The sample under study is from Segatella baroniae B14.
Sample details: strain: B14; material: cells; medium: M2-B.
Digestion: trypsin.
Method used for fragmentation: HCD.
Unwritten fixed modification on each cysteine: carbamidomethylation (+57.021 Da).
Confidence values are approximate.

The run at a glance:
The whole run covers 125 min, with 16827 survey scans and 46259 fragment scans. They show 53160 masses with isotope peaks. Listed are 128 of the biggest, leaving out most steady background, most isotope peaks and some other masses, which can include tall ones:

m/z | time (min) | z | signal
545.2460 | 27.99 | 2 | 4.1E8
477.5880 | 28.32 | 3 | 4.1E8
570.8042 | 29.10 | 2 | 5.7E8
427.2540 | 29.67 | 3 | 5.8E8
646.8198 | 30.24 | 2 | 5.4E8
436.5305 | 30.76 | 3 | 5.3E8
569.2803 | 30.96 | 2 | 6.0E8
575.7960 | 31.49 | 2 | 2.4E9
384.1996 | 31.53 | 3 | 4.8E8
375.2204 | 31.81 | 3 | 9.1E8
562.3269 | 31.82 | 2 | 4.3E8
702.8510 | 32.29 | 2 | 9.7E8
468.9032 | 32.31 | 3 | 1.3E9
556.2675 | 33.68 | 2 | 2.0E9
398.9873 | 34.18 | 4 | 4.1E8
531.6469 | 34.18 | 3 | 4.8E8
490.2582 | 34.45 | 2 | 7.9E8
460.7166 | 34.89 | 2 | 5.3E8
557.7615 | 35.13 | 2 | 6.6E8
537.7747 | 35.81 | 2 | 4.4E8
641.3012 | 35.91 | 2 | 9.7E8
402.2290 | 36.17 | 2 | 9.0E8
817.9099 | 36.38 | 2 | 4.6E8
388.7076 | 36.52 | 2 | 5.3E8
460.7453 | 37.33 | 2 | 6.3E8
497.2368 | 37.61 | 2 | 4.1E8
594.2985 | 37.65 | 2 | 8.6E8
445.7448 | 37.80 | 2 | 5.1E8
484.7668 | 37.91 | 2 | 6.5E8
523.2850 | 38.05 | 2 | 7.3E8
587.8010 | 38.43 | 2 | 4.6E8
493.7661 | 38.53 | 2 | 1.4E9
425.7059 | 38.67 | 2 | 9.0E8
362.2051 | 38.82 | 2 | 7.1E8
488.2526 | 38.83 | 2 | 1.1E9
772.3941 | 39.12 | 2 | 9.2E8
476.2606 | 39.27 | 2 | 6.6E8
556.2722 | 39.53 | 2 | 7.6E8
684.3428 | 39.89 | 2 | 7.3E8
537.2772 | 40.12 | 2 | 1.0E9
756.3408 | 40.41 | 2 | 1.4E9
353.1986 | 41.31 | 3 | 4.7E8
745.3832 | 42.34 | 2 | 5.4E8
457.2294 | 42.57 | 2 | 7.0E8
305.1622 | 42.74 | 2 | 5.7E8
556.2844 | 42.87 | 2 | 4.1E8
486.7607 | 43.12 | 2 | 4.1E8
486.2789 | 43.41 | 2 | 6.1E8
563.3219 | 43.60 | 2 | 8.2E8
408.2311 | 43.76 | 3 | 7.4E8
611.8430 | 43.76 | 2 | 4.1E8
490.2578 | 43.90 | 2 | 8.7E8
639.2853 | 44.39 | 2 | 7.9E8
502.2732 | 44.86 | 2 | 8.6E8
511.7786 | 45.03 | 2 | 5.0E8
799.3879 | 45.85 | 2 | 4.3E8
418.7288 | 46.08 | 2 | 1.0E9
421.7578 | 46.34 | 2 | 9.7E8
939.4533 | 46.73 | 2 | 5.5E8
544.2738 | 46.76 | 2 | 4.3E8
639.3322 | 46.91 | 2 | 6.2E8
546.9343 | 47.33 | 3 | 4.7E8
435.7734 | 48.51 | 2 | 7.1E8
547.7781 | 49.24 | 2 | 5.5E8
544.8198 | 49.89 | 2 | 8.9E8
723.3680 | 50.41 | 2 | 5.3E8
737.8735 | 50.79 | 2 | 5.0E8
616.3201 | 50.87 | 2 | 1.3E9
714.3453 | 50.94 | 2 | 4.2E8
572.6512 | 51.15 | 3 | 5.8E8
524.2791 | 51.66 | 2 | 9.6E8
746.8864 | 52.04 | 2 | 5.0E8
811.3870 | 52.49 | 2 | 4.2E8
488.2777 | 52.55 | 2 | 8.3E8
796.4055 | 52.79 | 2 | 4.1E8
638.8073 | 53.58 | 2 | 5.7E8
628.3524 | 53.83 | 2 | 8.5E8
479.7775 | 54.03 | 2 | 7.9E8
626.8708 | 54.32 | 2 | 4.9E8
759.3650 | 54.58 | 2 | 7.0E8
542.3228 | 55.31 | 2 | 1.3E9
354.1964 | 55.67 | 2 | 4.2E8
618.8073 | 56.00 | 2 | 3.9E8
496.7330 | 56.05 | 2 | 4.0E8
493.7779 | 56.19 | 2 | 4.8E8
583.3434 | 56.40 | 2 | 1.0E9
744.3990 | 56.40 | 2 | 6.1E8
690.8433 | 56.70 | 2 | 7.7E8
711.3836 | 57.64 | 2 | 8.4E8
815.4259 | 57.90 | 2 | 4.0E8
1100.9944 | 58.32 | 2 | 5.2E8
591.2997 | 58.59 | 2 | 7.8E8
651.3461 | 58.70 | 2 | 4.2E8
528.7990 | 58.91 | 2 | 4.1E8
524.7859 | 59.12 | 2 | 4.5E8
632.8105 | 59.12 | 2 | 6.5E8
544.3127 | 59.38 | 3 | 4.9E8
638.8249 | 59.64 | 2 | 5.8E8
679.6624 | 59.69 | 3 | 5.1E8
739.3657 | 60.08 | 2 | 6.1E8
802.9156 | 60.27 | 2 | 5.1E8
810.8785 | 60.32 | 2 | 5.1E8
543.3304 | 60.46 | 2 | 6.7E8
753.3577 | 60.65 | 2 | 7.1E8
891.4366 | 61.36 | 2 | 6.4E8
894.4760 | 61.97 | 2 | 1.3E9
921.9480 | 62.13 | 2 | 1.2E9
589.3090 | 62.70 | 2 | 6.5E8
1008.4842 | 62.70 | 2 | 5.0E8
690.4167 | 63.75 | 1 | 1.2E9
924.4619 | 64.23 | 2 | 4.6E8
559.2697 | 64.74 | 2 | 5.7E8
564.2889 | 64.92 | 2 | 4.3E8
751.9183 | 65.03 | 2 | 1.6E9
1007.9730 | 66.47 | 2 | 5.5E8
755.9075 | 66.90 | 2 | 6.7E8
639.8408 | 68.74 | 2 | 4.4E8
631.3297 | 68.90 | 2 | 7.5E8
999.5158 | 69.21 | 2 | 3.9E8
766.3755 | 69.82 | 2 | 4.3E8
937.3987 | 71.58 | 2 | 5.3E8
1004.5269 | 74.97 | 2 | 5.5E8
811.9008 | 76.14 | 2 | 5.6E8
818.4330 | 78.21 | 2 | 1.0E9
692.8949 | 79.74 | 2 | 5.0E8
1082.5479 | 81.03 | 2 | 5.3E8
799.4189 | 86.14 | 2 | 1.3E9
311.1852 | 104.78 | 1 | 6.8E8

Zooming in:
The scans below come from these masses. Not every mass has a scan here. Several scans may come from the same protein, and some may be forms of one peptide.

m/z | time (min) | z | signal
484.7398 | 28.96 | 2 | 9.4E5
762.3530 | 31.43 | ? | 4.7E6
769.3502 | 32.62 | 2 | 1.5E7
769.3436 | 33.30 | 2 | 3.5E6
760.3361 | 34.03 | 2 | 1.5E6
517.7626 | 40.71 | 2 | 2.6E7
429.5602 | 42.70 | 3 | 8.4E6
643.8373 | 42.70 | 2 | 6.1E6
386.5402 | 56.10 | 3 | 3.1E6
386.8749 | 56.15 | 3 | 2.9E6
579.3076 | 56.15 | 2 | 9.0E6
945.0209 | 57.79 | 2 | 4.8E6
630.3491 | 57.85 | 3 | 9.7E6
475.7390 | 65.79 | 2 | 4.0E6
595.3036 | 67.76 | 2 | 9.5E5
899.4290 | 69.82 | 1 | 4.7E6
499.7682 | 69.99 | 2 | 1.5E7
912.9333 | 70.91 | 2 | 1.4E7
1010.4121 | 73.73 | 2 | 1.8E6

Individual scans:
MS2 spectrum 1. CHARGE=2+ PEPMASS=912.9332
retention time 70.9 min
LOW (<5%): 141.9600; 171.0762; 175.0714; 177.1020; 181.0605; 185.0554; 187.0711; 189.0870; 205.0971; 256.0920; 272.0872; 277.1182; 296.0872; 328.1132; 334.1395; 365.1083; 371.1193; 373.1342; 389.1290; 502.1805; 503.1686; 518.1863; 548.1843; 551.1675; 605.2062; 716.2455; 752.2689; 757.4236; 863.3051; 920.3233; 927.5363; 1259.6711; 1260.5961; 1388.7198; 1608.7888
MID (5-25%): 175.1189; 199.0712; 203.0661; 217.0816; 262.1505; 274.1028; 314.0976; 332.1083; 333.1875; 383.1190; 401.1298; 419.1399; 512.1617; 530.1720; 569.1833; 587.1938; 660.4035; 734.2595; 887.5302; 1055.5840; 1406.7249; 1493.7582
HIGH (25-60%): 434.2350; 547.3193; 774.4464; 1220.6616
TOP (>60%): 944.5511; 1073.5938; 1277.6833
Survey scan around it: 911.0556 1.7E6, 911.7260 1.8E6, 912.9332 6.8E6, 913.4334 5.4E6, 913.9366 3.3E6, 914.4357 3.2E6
Annotation: 175.0714 -> SD-CO internal, 175.1189 -> y1, 177.1020 -> GF-CO internal, 185.0554 -> SD-H2O internal, 187.0711 -> EG internal, 189.0870 -> a2, 199.0712 -> b2-H2O, 203.0661 -> SD internal, 205.0971 -> GF internal, 217.0816 -> b2, 256.0920 -> SEG-H2O internal, 262.1505 -> y2, 274.1028 -> SEG internal, 277.1182 -> FE internal, 314.0976 -> b3-H2O, 332.1083 -> b3, 333.1875 -> y3, 334.1395 -> EGF internal, 389.1290 -> DSEG internal, 401.1298 -> b4-H2O, 419.1399 -> b4, 434.2350 -> y4, 530.1720 -> b5-H2O, 547.3193 -> y5, 548.1843 -> b5, 587.1938 -> b6-H2O, 605.2062 -> b6, 660.4035 -> y6, 734.2595 -> b7-H2O, 752.2689 -> b7, 757.4236 -> y7-NH3, 774.4464 -> y7, 863.3051 -> b8-H2O, 887.5302 -> y8, 920.3233 -> b9-H2O, 944.5511 -> y9, 1055.5840 -> y10-H2O, 1073.5938 -> y10, 1220.6616 -> y11, 1259.6711 -> y12-H2O, 1277.6833 -> y12, 1388.7198 -> y13-H2O, 1406.7249 -> y13, 1493.7582 -> y14, 1608.7888 -> y15
Peptide call: ESDSEGFEGLNIITASR
ID confidence: 99%
Protein: Uncharacterized protein (PBR_1468, D8DTI4, Segatella baroniae)

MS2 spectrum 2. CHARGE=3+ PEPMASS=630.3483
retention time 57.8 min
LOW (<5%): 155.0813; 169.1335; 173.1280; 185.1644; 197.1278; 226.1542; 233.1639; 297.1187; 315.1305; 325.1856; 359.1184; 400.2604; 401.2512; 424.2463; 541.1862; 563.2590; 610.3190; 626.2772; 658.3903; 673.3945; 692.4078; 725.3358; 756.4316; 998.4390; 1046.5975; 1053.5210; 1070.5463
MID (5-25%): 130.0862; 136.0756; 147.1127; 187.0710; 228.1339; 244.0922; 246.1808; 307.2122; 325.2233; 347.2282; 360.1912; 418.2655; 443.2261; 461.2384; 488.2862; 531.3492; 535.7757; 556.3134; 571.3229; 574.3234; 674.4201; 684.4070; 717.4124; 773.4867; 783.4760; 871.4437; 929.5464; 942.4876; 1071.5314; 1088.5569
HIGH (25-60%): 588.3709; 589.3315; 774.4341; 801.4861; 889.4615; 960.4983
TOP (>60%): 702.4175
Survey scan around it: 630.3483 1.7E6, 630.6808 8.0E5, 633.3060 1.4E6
Annotation: 130.0862 -> y1-NH3, 136.0756 -> Imm-Y, 147.1127 -> y1, 169.1335 -> PV-CO internal, 187.0710 -> AD internal, 197.1278 -> PV internal, 226.1542 -> b2, 228.1339 -> VQ internal, 244.0922 -> ADG internal, 246.1808 -> y2, 307.2122 -> b3-H2O, 315.1305 -> QAD internal, 325.2233 -> b3, 347.2282 -> y3, 359.1184 -> DGEG internal, 360.1912 -> PVY internal, 401.2512 -> b7^2, 418.2655 -> y4, 461.2384 -> PVYT internal, 488.2862 -> b4, 531.3492 -> y5, 535.7757 -> y11-H2O^2, 571.3229 -> b5-H2O, 574.3234 -> PVYTI internal, 588.3709 -> y6, 589.3315 -> b5, 673.3945 -> PVYTIV internal, 674.4201 -> a6, 684.4070 -> b6-H2O, 702.4175 -> b6, 717.4124 -> y7, 756.4316 -> y8-H2O, 773.4867 -> a7, 774.4341 -> y8, 783.4760 -> b7-H2O, 801.4861 -> b7, 871.4437 -> y9-H2O, 889.4615 -> y9, 929.5464 -> b8, 942.4876 -> y10-H2O, 960.4983 -> y10, 1070.5463 -> y11-H2O, 1071.5314 -> y11-NH3, 1088.5569 -> y11
Peptide call: KPVYTIVQADGEGIATVK
ID confidence: 99%
Protein: Uncharacterized protein (PBR_1468, D8DTI4, Segatella baroniae)

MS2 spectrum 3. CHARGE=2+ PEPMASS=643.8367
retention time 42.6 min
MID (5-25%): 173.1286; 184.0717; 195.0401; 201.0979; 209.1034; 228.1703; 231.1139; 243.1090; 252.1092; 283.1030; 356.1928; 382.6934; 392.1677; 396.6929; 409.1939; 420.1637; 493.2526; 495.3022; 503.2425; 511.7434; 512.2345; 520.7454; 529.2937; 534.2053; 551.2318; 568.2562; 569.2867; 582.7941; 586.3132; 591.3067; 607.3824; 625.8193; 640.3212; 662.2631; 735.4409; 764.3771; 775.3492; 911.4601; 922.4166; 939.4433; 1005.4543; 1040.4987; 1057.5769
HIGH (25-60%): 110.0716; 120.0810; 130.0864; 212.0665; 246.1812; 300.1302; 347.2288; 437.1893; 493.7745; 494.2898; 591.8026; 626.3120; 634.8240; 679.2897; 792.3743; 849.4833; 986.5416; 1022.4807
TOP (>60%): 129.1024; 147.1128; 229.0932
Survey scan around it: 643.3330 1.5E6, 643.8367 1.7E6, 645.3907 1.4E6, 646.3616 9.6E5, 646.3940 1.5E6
Annotation: 110.0716 -> Imm-H, 120.0810 -> Imm-F, 129.1024 -> y1-H2O, 130.0864 -> y1-NH3, 147.1128 -> y1, 201.0979 -> a2, 209.1034 -> AH internal, 212.0665 -> b2-NH3, 228.1703 -> y2-H2O, 229.0932 -> b2, 243.1090 -> NQ internal, 246.1812 -> y2, 252.1092 -> HN internal, 283.1030 -> b3-NH3, 300.1302 -> b3, 347.2288 -> y3, 356.1928 -> NQL internal, 396.6929 -> b7^2, 409.1939 -> a4, 420.1637 -> b4-NH3, 437.1893 -> b4, 493.2526 -> HNQL internal, 493.7745 -> y8^2, 511.7434 -> b9-H2O^2, 512.2345 -> b9-NH3^2, 520.7454 -> b9^2, 529.2937 -> y9^2, 534.2053 -> b5-NH3, 551.2318 -> b5, 586.3132 -> y10^2, 607.3824 -> y5, 634.8240 -> precursor-NH3^2, 662.2631 -> b6-NH3, 679.2897 -> b6, 735.4409 -> y6, 764.3771 -> a7, 775.3492 -> b7-NH3, 792.3743 -> b7, 849.4833 -> y7, 922.4166 -> b8-NH3, 939.4433 -> b8, 986.5416 -> y8, 1022.4807 -> b9-H2O, 1040.4987 -> b9, 1057.5769 -> y9
Peptide call: NNAHNQLFTVK selected as M+1
ID confidence: 99%
Protein: Uncharacterized protein (PBR_1468, D8DTI4, Segatella baroniae)

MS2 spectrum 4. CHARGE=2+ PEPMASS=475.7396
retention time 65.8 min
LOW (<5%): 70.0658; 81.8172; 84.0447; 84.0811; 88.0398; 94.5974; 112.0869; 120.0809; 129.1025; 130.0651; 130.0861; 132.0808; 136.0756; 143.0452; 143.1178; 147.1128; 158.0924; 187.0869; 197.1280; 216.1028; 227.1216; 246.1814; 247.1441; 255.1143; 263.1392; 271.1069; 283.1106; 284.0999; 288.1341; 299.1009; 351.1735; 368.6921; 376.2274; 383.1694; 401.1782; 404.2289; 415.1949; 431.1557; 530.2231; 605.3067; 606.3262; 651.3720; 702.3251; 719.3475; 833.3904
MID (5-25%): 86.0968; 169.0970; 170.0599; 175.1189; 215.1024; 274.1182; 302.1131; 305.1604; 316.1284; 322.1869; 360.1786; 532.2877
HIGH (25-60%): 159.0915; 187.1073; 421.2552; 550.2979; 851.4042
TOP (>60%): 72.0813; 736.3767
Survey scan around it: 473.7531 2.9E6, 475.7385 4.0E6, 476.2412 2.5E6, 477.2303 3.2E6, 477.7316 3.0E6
Annotation: 72.0813 -> Imm-V, 84.0447 -> Imm-E-H2O, 88.0398 -> Imm-D, 112.0869 -> Imm-R-NH3, 120.0809 -> Imm-F, 158.0924 -> y1-NH3, 159.0915 -> Imm-W, 175.1189 -> y1, 187.1073 -> a2, 215.1024 -> b2, 247.1441 -> VF internal, 274.1182 -> DW-CO internal, 288.1341 -> WE-CO internal, 302.1131 -> DW internal, 305.1604 -> y2-NH3, 316.1284 -> WE internal, 322.1869 -> y2, 360.1786 -> y5-NH3^2, 368.6921 -> y5^2, 383.1694 -> b3-H2O, 401.1782 -> b3, 404.2289 -> y3-NH3, 415.1949 -> WEV internal, 421.2552 -> y3, 431.1557 -> DWE internal, 530.2231 -> b4, 532.2877 -> y4-H2O, 550.2979 -> y4, 719.3475 -> y5-NH3, 736.3767 -> y5, 833.3904 -> y6-H2O, 851.4042 -> y6
Peptide call: VDWEVFR
ID confidence: 99%
Protein: Uncharacterized protein (PBR_1468, D8DTI4, Segatella baroniae)

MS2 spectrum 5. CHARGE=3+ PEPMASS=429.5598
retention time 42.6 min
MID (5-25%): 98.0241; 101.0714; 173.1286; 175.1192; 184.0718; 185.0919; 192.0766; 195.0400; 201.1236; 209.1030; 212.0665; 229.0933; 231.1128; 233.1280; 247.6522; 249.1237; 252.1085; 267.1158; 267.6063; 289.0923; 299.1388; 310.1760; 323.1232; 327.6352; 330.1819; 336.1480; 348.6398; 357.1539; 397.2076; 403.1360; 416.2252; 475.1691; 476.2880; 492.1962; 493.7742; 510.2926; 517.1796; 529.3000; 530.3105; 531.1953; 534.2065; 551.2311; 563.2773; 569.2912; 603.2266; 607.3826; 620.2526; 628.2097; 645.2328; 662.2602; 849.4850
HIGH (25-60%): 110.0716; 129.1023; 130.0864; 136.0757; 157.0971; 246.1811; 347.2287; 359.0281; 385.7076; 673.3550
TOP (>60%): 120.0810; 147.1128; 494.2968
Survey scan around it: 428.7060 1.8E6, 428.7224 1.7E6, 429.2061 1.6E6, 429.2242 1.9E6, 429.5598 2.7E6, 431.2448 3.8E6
Annotation: 101.0714 -> Imm-Q, 110.0716 -> Imm-H, 120.0810 -> Imm-F, 129.1023 -> y1-H2O, 130.0864 -> y1-NH3, 147.1128 -> y1, 173.1286 -> TV-CO internal, 201.1236 -> TV internal, 209.1030 -> AH internal, 212.0665 -> b2-NH3, 229.0933 -> b2, 231.1128 -> FT-H2O internal, 246.1811 -> y2, 247.6522 -> y4^2, 249.1237 -> FT internal, 252.1085 -> HN internal, 267.1158 -> b5-H2O^2, 267.6063 -> b5-NH3^2, 347.2287 -> y3, 476.2880 -> y4-H2O, 493.7742 -> y8^2, 494.2968 -> y4, 534.2065 -> b5-NH3, 551.2311 -> b5, 607.3826 -> y5, 662.2602 -> b6-NH3, 849.4850 -> y7
Peptide call: NNAHNQLFTVK selected as M+1
ID confidence: 99%
Protein: Uncharacterized protein (PBR_1468, D8DTI4, Segatella baroniae)

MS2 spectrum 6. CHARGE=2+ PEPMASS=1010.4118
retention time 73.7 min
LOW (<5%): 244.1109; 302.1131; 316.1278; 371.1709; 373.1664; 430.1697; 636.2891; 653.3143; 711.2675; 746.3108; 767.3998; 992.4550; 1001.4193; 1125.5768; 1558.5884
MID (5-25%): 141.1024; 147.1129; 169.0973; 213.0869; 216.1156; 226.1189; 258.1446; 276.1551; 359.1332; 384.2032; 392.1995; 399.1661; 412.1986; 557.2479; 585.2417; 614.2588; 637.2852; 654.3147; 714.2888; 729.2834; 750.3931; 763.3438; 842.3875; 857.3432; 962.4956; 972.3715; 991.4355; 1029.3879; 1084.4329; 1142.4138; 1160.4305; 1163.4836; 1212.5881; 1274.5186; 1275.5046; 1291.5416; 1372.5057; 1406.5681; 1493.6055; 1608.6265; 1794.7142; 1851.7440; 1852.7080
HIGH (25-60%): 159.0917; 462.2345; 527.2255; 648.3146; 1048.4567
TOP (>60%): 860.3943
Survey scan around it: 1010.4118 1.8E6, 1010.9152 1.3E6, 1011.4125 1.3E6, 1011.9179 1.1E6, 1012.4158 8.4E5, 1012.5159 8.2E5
Annotation: 141.1024 -> a2, 147.1129 -> y1, 159.0917 -> Imm-W, 169.0973 -> b2, 213.0869 -> PD internal, 226.1189 -> b3, 258.1446 -> y2-H2O, 276.1551 -> y2, 302.1131 -> WD internal, 316.1278 -> WE internal, 359.1332 -> GWD internal, 373.1664 -> WW internal, 384.2032 -> a4, 399.1661 -> PDW internal, 412.1986 -> b4, 430.1697 -> AGWD internal, 462.2345 -> y3, 527.2255 -> b5, 585.2417 -> PDWW internal, 614.2588 -> b6, 648.3146 -> y4, 711.2675 -> b7-H2O, 714.2888 -> PDWWE internal, 729.2834 -> b7, 746.3108 -> y5-NH3, 763.3438 -> y5, 842.3875 -> y6-H2O, 857.3432 -> b8, 860.3943 -> y6, 972.3715 -> b9, 991.4355 -> y7, 1029.3879 -> b10, 1048.4567 -> y8, 1142.4138 -> b11-H2O, 1160.4305 -> b11, 1163.4836 -> y9, 1274.5186 -> y10-NH3, 1291.5416 -> y10, 1372.5057 -> b13, 1406.5681 -> y11, 1493.6055 -> y12, 1558.5884 -> b14, 1608.6265 -> y13, 1794.7142 -> y14, 1851.7440 -> y15
Peptide call: PAGWDSDQDGMPDWWEK
ID confidence: 99%
Protein: Uncharacterized protein (PBR_1468, D8DTI4, Segatella baroniae)

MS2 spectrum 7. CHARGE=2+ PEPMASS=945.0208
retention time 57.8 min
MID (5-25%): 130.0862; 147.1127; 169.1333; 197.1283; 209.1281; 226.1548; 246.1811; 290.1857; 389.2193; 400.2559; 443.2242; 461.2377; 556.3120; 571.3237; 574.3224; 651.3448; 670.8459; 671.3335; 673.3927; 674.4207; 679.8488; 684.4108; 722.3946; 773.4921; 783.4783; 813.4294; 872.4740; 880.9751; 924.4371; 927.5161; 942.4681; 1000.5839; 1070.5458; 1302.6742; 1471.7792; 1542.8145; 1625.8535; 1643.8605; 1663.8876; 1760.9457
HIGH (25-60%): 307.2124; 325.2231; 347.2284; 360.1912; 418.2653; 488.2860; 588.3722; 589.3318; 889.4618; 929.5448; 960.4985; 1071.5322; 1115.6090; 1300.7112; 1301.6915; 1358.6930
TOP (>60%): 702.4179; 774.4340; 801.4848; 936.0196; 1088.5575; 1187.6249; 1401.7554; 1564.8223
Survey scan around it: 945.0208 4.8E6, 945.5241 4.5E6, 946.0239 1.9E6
The same neutral mass as scan 2, in a different charge state and at about the same time. The peaks in common include that scan's y2, y3, y4, y6, y8, y9, y10 and y11.
Annotation: 130.0862 -> y1-NH3, 147.1127 -> y1, 169.1333 -> PV-CO internal, 197.1283 -> PV internal, 209.1281 -> b2-NH3, 226.1548 -> b2, 246.1811 -> y2, 307.2124 -> b3-H2O, 325.2231 -> b3, 347.2284 -> y3, 360.1912 -> PVY internal, 400.2559 -> y4-H2O, 418.2653 -> y4, 461.2377 -> PVYT internal, 488.2860 -> b4, 571.3237 -> b5-H2O, 574.3224 -> PVYTI internal, 588.3722 -> y6, 589.3318 -> b5, 651.3448 -> b12^2, 670.8459 -> b13-H2O^2, 671.3335 -> b13-NH3^2, 673.3927 -> PVYTIV internal, 674.4207 -> a6, 679.8488 -> b13^2, 684.4108 -> b6-H2O, 702.4179 -> b6, 773.4921 -> a7, 774.4340 -> y8, 783.4783 -> b7-H2O, 801.4848 -> b7, 813.4294 -> b16-H2O^2, 880.9751 -> y17^2, 889.4618 -> y9, 929.5448 -> b8, 936.0196 -> precursor-H2O^2, 960.4985 -> y10, 1000.5839 -> b9, 1070.5458 -> y11-H2O, 1071.5322 -> y11-NH3, 1088.5575 -> y11, 1115.6090 -> b10, 1187.6249 -> y12, 1300.7112 -> y13, 1358.6930 -> b13, 1401.7554 -> y14, 1471.7792 -> b14, 1542.8145 -> b15, 1564.8223 -> y15, 1625.8535 -> b16-H2O, 1643.8605 -> b16, 1663.8876 -> y16, 1760.9457 -> y17
Peptide call: KPVYTIVQADGEGIATVK
ID confidence: 99%
Protein: Uncharacterized protein (PBR_1468, D8DTI4, Segatella baroniae)

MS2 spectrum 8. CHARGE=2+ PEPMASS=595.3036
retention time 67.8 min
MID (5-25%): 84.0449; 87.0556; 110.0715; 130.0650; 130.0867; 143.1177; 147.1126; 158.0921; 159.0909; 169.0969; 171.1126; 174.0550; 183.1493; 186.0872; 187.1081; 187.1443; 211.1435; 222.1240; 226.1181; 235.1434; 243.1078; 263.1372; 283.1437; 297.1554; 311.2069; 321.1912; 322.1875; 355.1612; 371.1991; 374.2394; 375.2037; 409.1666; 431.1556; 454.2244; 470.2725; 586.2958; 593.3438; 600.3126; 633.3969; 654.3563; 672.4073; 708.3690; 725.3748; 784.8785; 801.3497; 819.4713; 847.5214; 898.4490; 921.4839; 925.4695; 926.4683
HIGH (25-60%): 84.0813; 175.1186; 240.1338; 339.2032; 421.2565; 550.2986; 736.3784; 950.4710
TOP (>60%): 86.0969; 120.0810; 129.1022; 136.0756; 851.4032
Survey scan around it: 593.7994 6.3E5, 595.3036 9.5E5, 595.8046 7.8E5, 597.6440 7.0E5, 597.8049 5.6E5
Relative to scan 4, the neutral mass is about 239.13 Da heavier. Recurring here: that scan's y1, y2, y3, y4, y5 and y6. Shifted by that mass: that scan's b2 to 454.2244 (b4 here).
Annotation: 84.0449 -> a1, 84.0813 -> Imm-K-NH3, 120.0810 -> Imm-F, 158.0921 -> y1-NH3, 159.0909 -> Imm-W, 175.1186 -> y1, 222.1240 -> b2-H2O, 240.1338 -> b2, 311.2069 -> a3, 321.1912 -> b3-H2O, 322.1875 -> y2, 339.2032 -> b3, 421.2565 -> y3, 431.1556 -> DWE internal, 454.2244 -> b4, 550.2986 -> y4, 586.2958 -> precursor-H2O^2, 736.3784 -> y5, 851.4032 -> y6, 950.4710 -> y7
Peptide call: [Gln->pyro-Glu]-QKVDWEVFR
ID confidence: 99%
Protein: Uncharacterized protein (PBR_1468, D8DTI4, Segatella baroniae)

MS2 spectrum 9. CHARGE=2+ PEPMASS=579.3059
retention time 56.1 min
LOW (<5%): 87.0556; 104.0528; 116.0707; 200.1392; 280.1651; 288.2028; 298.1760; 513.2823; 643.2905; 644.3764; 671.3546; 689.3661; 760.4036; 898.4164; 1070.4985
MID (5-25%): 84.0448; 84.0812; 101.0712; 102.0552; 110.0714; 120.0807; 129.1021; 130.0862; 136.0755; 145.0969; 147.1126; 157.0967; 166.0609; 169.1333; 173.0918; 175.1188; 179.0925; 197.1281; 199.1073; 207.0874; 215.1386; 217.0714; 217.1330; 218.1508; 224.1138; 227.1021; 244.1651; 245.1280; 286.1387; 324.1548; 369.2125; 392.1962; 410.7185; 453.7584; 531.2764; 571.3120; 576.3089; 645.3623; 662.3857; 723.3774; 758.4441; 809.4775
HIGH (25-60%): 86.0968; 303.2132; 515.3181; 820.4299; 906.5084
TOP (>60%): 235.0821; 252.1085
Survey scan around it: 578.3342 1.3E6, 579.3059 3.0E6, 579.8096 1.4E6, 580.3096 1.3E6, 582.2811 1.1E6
Annotation: 84.0812 -> Imm-K-NH3, 86.0968 -> Imm-L/I, 87.0556 -> a1, 110.0714 -> Imm-H, 120.0807 -> Imm-F, 129.1021 -> y1-H2O, 130.0862 -> y1-NH3, 147.1126 -> y1, 200.1392 -> y2-H2O, 217.1330 -> PF-CO internal, 218.1508 -> y2, 224.1138 -> a2, 235.0821 -> b2-NH3, 245.1280 -> PF internal, 252.1085 -> b2, 280.1651 -> PSL-H2O internal, 298.1760 -> PSL internal, 369.2125 -> PSLA internal, 392.1962 -> PFF internal, 453.7584 -> y8^2, 513.2823 -> y9-H2O^2, 515.3181 -> y5, 644.3764 -> y6-H2O, 645.3623 -> y6-NH3, 662.3857 -> y6, 689.3661 -> PFFPSL internal, 906.5084 -> y8
Peptide call: NHPFFPSLAK
ID confidence: 99%
Protein: Uncharacterized protein (PBR_1468, D8DTI4, Segatella baroniae)

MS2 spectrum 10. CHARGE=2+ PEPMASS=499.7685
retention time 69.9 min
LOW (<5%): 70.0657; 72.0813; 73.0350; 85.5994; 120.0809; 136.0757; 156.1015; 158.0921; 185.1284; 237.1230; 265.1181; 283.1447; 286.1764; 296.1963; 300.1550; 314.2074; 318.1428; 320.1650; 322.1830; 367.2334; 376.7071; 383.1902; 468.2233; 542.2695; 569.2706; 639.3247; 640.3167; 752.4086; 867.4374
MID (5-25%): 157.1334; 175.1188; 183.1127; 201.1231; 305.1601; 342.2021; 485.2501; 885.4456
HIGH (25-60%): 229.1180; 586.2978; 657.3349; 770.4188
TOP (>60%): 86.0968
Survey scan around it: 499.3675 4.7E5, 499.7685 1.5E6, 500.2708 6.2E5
Annotation: 86.0968 -> Imm-L/I, 120.0809 -> Imm-F, 136.0757 -> Imm-Y, 157.1334 -> LA-CO internal, 158.0921 -> y1-NH3, 175.1188 -> y1, 185.1284 -> LA internal, 201.1231 -> a2, 229.1180 -> b2, 237.1230 -> TY-CO internal, 265.1181 -> TY internal, 286.1764 -> LAT internal, 300.1550 -> DLA internal, 305.1601 -> y2-NH3, 314.2074 -> a3, 320.1650 -> y5-H2O^2, 322.1830 -> y2, 342.2021 -> b3, 376.7071 -> y6-H2O^2, 468.2233 -> y3-NH3, 485.2501 -> y3, 569.2706 -> y4-NH3, 586.2978 -> y4, 639.3247 -> y5-H2O, 657.3349 -> y5, 752.4086 -> y6-H2O, 770.4188 -> y6, 867.4374 -> y7-H2O, 885.4456 -> y7
Peptide call: IDLATYFR
ID confidence: 99%
Protein: Uncharacterized protein (PBR_1468, D8DTI4, Segatella baroniae)

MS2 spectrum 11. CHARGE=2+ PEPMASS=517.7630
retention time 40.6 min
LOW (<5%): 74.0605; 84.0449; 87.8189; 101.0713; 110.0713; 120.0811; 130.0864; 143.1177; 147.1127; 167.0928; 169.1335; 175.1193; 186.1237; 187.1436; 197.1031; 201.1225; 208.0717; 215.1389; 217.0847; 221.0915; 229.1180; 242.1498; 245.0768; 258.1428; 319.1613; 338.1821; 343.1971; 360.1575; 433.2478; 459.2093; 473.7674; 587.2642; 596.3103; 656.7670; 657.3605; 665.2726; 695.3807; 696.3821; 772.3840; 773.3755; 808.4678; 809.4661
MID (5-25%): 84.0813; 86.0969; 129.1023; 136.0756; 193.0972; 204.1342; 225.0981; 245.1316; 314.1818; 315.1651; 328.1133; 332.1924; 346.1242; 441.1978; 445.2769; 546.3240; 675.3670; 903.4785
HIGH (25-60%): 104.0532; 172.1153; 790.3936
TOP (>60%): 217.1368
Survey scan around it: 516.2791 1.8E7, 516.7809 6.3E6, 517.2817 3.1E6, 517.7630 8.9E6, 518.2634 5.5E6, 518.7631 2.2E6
Annotation: 74.0605 -> Imm-T, 84.0449 -> Imm-E-H2O, 84.0813 -> Imm-K-NH3, 86.0969 -> Imm-L/I, 101.0713 -> Imm-Q, 104.0532 -> Imm-M, 129.1023 -> y1-H2O, 130.0864 -> y1-NH3, 147.1127 -> y1, 186.1237 -> y2-H2O, 187.1436 -> TL-CO internal, 201.1225 -> ID-CO internal, 204.1342 -> y2, 215.1389 -> TL internal, 217.1368 -> a2, 229.1180 -> ID internal, 242.1498 -> LQ internal, 245.0768 -> DE internal, 245.1316 -> b2, 314.1818 -> y3-H2O, 315.1651 -> y3-NH3, 328.1133 -> DET-H2O internal, 332.1924 -> y3, 343.1971 -> TLQ internal, 346.1242 -> DET internal, 360.1575 -> b3, 445.2769 -> y4, 459.2093 -> IDET internal, 546.3240 -> y5, 657.3605 -> y6-H2O, 675.3670 -> y6, 772.3840 -> y7-H2O, 790.3936 -> y7, 903.4785 -> y8
Peptide call: MIDETLQGK
ID confidence: 99%
Protein: Uncharacterized protein (PBR_1468, D8DTI4, Segatella baroniae)

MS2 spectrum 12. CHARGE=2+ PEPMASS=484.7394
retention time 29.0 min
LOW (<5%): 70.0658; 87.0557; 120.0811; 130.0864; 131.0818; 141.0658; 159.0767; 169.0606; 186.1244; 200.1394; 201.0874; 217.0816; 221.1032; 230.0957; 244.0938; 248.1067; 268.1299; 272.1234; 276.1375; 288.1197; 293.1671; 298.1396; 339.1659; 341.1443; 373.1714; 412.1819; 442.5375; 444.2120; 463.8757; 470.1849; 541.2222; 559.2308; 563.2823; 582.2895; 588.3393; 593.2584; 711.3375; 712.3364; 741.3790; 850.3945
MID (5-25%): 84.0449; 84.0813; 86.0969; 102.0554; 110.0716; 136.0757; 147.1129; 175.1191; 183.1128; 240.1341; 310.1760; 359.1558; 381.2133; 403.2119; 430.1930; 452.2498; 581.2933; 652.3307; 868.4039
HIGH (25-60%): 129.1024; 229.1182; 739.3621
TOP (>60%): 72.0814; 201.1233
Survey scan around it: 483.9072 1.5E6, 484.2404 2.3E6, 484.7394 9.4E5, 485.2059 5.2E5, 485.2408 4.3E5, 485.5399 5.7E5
Annotation: 72.0814 -> Imm-V, 84.0449 -> Imm-E-H2O, 84.0813 -> Imm-K-NH3, 102.0554 -> Imm-E, 129.1024 -> y1-H2O, 130.0864 -> y1-NH3, 131.0818 -> SA-CO internal, 136.0757 -> Imm-Y, 141.0658 -> SA-H2O internal, 147.1129 -> y1, 159.0767 -> SA internal, 201.0874 -> AE internal, 201.1233 -> a2, 217.0816 -> ES internal, 229.1182 -> b2, 272.1234 -> AEA internal, 288.1197 -> ESA internal, 298.1396 -> b3-H2O, 310.1760 -> y2, 359.1558 -> SAEA internal, 381.2133 -> y3, 452.2498 -> y4, 563.2823 -> y5-H2O, 581.2933 -> y5, 652.3307 -> y6, 739.3621 -> y7, 850.3945 -> y8-H2O, 868.4039 -> y8
Peptide call: VESAEAAYK selected as M+1
ID confidence: 99%
Protein: Uncharacterized protein (PBR_1468, D8DTI4, Segatella baroniae)

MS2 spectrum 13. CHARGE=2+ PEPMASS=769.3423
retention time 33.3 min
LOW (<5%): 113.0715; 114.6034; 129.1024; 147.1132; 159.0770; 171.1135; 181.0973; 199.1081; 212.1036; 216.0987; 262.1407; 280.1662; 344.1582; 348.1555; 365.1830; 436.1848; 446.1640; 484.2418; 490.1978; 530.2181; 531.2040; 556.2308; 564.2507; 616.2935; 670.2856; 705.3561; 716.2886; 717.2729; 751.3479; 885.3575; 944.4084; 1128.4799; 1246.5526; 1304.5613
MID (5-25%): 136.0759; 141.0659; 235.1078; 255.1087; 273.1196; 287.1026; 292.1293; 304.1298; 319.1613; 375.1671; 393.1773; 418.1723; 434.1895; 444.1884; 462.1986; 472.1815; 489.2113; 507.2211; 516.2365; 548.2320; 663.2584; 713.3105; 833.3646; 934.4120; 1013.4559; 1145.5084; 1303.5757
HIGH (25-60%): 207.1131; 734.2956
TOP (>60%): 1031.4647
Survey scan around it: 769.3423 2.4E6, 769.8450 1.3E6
Annotation: 129.1024 -> y1-H2O, 136.0759 -> Imm-Y, 141.0659 -> GT-H2O internal, 147.1132 -> y1, 159.0770 -> GT internal, 171.1135 -> VA internal, 181.0973 -> PT-H2O internal, 199.1081 -> PT internal, 207.1131 -> a2, 212.1036 -> NP internal, 216.0987 -> TN internal, 235.1078 -> b2, 255.1087 -> GTN-H2O internal, 262.1407 -> y2, 273.1196 -> GTN internal, 292.1293 -> b3, 319.1613 -> y3, 365.1830 -> a4, 375.1671 -> b4-H2O, 393.1773 -> b4, 434.1895 -> y4, 436.1848 -> YGTN internal, 484.2418 -> PTVAD internal, 489.2113 -> b5-H2O, 490.1978 -> b5-NH3, 507.2211 -> b5, 516.2365 -> y10^2, 530.2181 -> y5-H2O, 531.2040 -> y5-NH3, 548.2320 -> y5, 564.2507 -> y11-H2O^2, 663.2584 -> y6, 716.2886 -> y7-H2O, 717.2729 -> y7-NH3, 734.2956 -> y7, 833.3646 -> y8, 934.4120 -> y9, 1013.4559 -> y10-H2O, 1031.4647 -> y10, 1128.4799 -> y11-NH3, 1145.5084 -> y11, 1246.5526 -> y12, 1303.5757 -> y13
Peptide call: AYGTNPTVADNN[Deamidated]GDK
ID confidence: 99%
Protein: Uncharacterized protein (PBR_1468, D8DTI4, Segatella baroniae)

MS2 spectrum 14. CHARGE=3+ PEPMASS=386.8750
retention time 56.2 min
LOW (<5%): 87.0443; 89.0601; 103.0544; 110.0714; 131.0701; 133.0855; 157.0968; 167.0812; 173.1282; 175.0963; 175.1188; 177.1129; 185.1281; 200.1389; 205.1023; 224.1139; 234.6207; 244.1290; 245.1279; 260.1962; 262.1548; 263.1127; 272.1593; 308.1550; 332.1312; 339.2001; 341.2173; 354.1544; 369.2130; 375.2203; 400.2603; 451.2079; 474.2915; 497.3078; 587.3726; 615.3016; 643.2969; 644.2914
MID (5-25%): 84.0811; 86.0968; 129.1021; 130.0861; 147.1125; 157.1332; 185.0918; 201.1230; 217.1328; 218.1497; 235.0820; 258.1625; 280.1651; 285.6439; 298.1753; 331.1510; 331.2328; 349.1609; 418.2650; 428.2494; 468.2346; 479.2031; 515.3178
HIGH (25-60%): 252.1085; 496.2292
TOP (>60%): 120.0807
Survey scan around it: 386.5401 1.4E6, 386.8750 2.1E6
Annotation: 84.0811 -> Imm-K-NH3, 86.0968 -> Imm-L/I, 110.0714 -> Imm-H, 120.0807 -> Imm-F, 129.1021 -> y1-H2O, 130.0861 -> y1-NH3, 147.1125 -> y1, 157.0968 -> PS-CO internal, 157.1332 -> LA-CO internal, 167.0812 -> PS-H2O internal, 185.0918 -> PS internal, 185.1281 -> LA internal, 200.1389 -> y2-H2O, 201.1230 -> y2-NH3, 217.1328 -> PF-CO internal, 218.1497 -> y2, 224.1139 -> a2, 235.0820 -> b2-NH3, 245.1279 -> PF internal, 252.1085 -> b2, 258.1625 -> y5^2, 272.1593 -> SLA internal, 280.1651 -> PSL-H2O internal, 298.1753 -> PSL internal, 331.1510 -> b3-H2O, 331.2328 -> y3, 332.1312 -> b3-NH3, 349.1609 -> b3, 369.2130 -> PSLA internal, 418.2650 -> y4, 468.2346 -> a4, 479.2031 -> b4-NH3, 496.2292 -> b4, 497.3078 -> y5-H2O, 515.3178 -> y5, 615.3016 -> a5, 643.2969 -> b5
Peptide call: NHPFFPSLAK selected as M+1
ID confidence: 99%
Protein: Uncharacterized protein (PBR_1468, D8DTI4, Segatella baroniae)

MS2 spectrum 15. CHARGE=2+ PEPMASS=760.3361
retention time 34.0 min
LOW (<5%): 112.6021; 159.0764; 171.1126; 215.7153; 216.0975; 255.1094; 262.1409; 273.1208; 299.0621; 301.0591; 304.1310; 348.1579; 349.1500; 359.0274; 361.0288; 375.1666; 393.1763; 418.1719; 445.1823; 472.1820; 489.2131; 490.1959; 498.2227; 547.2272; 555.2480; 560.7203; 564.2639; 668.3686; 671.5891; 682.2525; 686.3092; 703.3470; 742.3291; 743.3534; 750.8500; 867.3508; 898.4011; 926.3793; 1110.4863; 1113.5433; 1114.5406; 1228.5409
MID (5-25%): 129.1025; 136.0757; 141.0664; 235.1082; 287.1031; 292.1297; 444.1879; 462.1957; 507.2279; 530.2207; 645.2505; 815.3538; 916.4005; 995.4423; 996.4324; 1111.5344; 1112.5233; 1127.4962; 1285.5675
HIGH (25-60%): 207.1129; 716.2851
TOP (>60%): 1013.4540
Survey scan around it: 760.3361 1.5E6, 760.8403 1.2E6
Annotation: 129.1025 -> y1-H2O, 136.0757 -> Imm-Y, 141.0664 -> GT-H2O internal, 159.0764 -> GT internal, 171.1126 -> VA internal, 207.1129 -> a2, 216.0975 -> TN internal, 235.1082 -> b2, 255.1094 -> GTN-H2O internal, 262.1409 -> y2, 273.1208 -> GTN internal, 292.1297 -> b3, 375.1666 -> b4-H2O, 393.1763 -> b4, 489.2131 -> b5-H2O, 490.1959 -> b5-NH3, 498.2227 -> y10-H2O^2, 530.2207 -> y5, 555.2480 -> y11-H2O^2, 645.2505 -> y6, 716.2851 -> y7, 815.3538 -> y8, 916.4005 -> y9, 995.4423 -> y10-H2O, 996.4324 -> y10-NH3, 1013.4540 -> y10, 1127.4962 -> y11, 1228.5409 -> y12, 1285.5675 -> y13
Peptide call: AYGTNPTVADN[Ammonia-loss]NGDK
ID confidence: 35%
Close rivals: AYGTNPTVADNN[Ammonia-loss]GDK [35%]; something else [30%]
These differ only in where the modification sits.
Protein: Uncharacterized protein (PBR_1468, D8DTI4, Segatella baroniae), if the peptide is right

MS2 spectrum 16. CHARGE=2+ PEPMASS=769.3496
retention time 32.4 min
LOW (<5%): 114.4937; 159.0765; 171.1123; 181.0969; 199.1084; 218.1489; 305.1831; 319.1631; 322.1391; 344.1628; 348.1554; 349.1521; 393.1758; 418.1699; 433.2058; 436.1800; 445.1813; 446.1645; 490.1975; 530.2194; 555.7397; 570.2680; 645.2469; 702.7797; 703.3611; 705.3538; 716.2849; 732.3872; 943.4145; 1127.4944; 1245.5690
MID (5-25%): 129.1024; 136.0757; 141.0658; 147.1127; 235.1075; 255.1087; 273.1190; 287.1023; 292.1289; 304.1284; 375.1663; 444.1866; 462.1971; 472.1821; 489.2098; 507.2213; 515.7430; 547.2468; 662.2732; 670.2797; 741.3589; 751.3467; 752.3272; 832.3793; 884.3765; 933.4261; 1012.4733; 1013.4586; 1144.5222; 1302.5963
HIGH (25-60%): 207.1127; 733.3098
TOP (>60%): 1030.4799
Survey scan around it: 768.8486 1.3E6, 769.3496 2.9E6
Annotation: 129.1024 -> y1-H2O, 136.0757 -> Imm-Y, 141.0658 -> GT-H2O internal, 147.1127 -> y1, 159.0765 -> GT internal, 171.1123 -> VA internal, 181.0969 -> PT-H2O internal, 199.1084 -> PT internal, 207.1127 -> a2, 235.1075 -> b2, 255.1087 -> GTN-H2O internal, 273.1190 -> GTN internal, 292.1289 -> b3, 304.1284 -> YGT-H2O internal, 319.1631 -> y3, 322.1391 -> YGT internal, 375.1663 -> b4-H2O, 393.1758 -> b4, 433.2058 -> y4, 436.1800 -> YGTN internal, 489.2098 -> b5-H2O, 490.1975 -> b5-NH3, 507.2213 -> b5, 515.7430 -> y10^2, 530.2194 -> y5-NH3, 547.2468 -> y5, 645.2469 -> y6-NH3, 662.2732 -> y6, 716.2849 -> y7-NH3, 733.3098 -> y7, 832.3793 -> y8, 933.4261 -> y9, 1012.4733 -> y10-H2O, 1013.4586 -> y10-NH3, 1030.4799 -> y10, 1127.4944 -> y11-NH3, 1144.5222 -> y11, 1245.5690 -> y12, 1302.5963 -> y13
Peptide call: AYGTNPTVADNNGDK selected as M+1
ID confidence: 99%
Protein: Uncharacterized protein (PBR_1468, D8DTI4, Segatella baroniae)

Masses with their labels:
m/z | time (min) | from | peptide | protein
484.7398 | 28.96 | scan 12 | VESAEAAYK selected as M+1 | Uncharacterized protein (D8DTI4)
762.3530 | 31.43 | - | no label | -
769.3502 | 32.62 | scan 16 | AYGTNPTVADNNGDK selected as M+1 | Uncharacterized protein (D8DTI4)
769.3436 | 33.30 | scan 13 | AYGTNPTVADNN[Deamidated]GDK | Uncharacterized protein (D8DTI4)
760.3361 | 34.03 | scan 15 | AYGTNPTVADN[Ammonia-loss]NGDK (only a guess) | Uncharacterized protein (D8DTI4), if the peptide is right
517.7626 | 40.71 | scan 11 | MIDETLQGK | Uncharacterized protein (D8DTI4)
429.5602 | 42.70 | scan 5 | NNAHNQLFTVK selected as M+1 | Uncharacterized protein (D8DTI4)
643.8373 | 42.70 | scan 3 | NNAHNQLFTVK selected as M+1 | Uncharacterized protein (D8DTI4)
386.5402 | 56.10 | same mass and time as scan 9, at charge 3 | NHPFFPSLAK | Uncharacterized protein (D8DTI4)
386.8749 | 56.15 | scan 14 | NHPFFPSLAK selected as M+1 | Uncharacterized protein (D8DTI4)
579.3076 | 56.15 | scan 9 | NHPFFPSLAK | Uncharacterized protein (D8DTI4)
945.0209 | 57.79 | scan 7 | KPVYTIVQADGEGIATVK | Uncharacterized protein (D8DTI4)
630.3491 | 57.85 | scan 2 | KPVYTIVQADGEGIATVK | Uncharacterized protein (D8DTI4)
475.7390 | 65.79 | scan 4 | VDWEVFR | Uncharacterized protein (D8DTI4)
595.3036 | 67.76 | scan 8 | [Gln->pyro-Glu]-QKVDWEVFR | Uncharacterized protein (D8DTI4)
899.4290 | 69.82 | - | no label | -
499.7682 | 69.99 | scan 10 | IDLATYFR | Uncharacterized protein (D8DTI4)
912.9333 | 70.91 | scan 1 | ESDSEGFEGLNIITASR | Uncharacterized protein (D8DTI4)
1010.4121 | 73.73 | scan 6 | PAGWDSDQDGMPDWWEK | Uncharacterized protein (D8DTI4)

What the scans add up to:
- Scans 1, 2, 3, 4, 5, 6, 7, 8, 9, 10, 11, 12, 13, 14 and 16: 11 peptides of Uncharacterized protein (PBR_1468, D8DTI4, Segatella baroniae). These scans cover residues 619-646, 666-674, 691-739, 767-774, 778-795 and 803-813 of its 832 residues. Scan 15 may belong here too.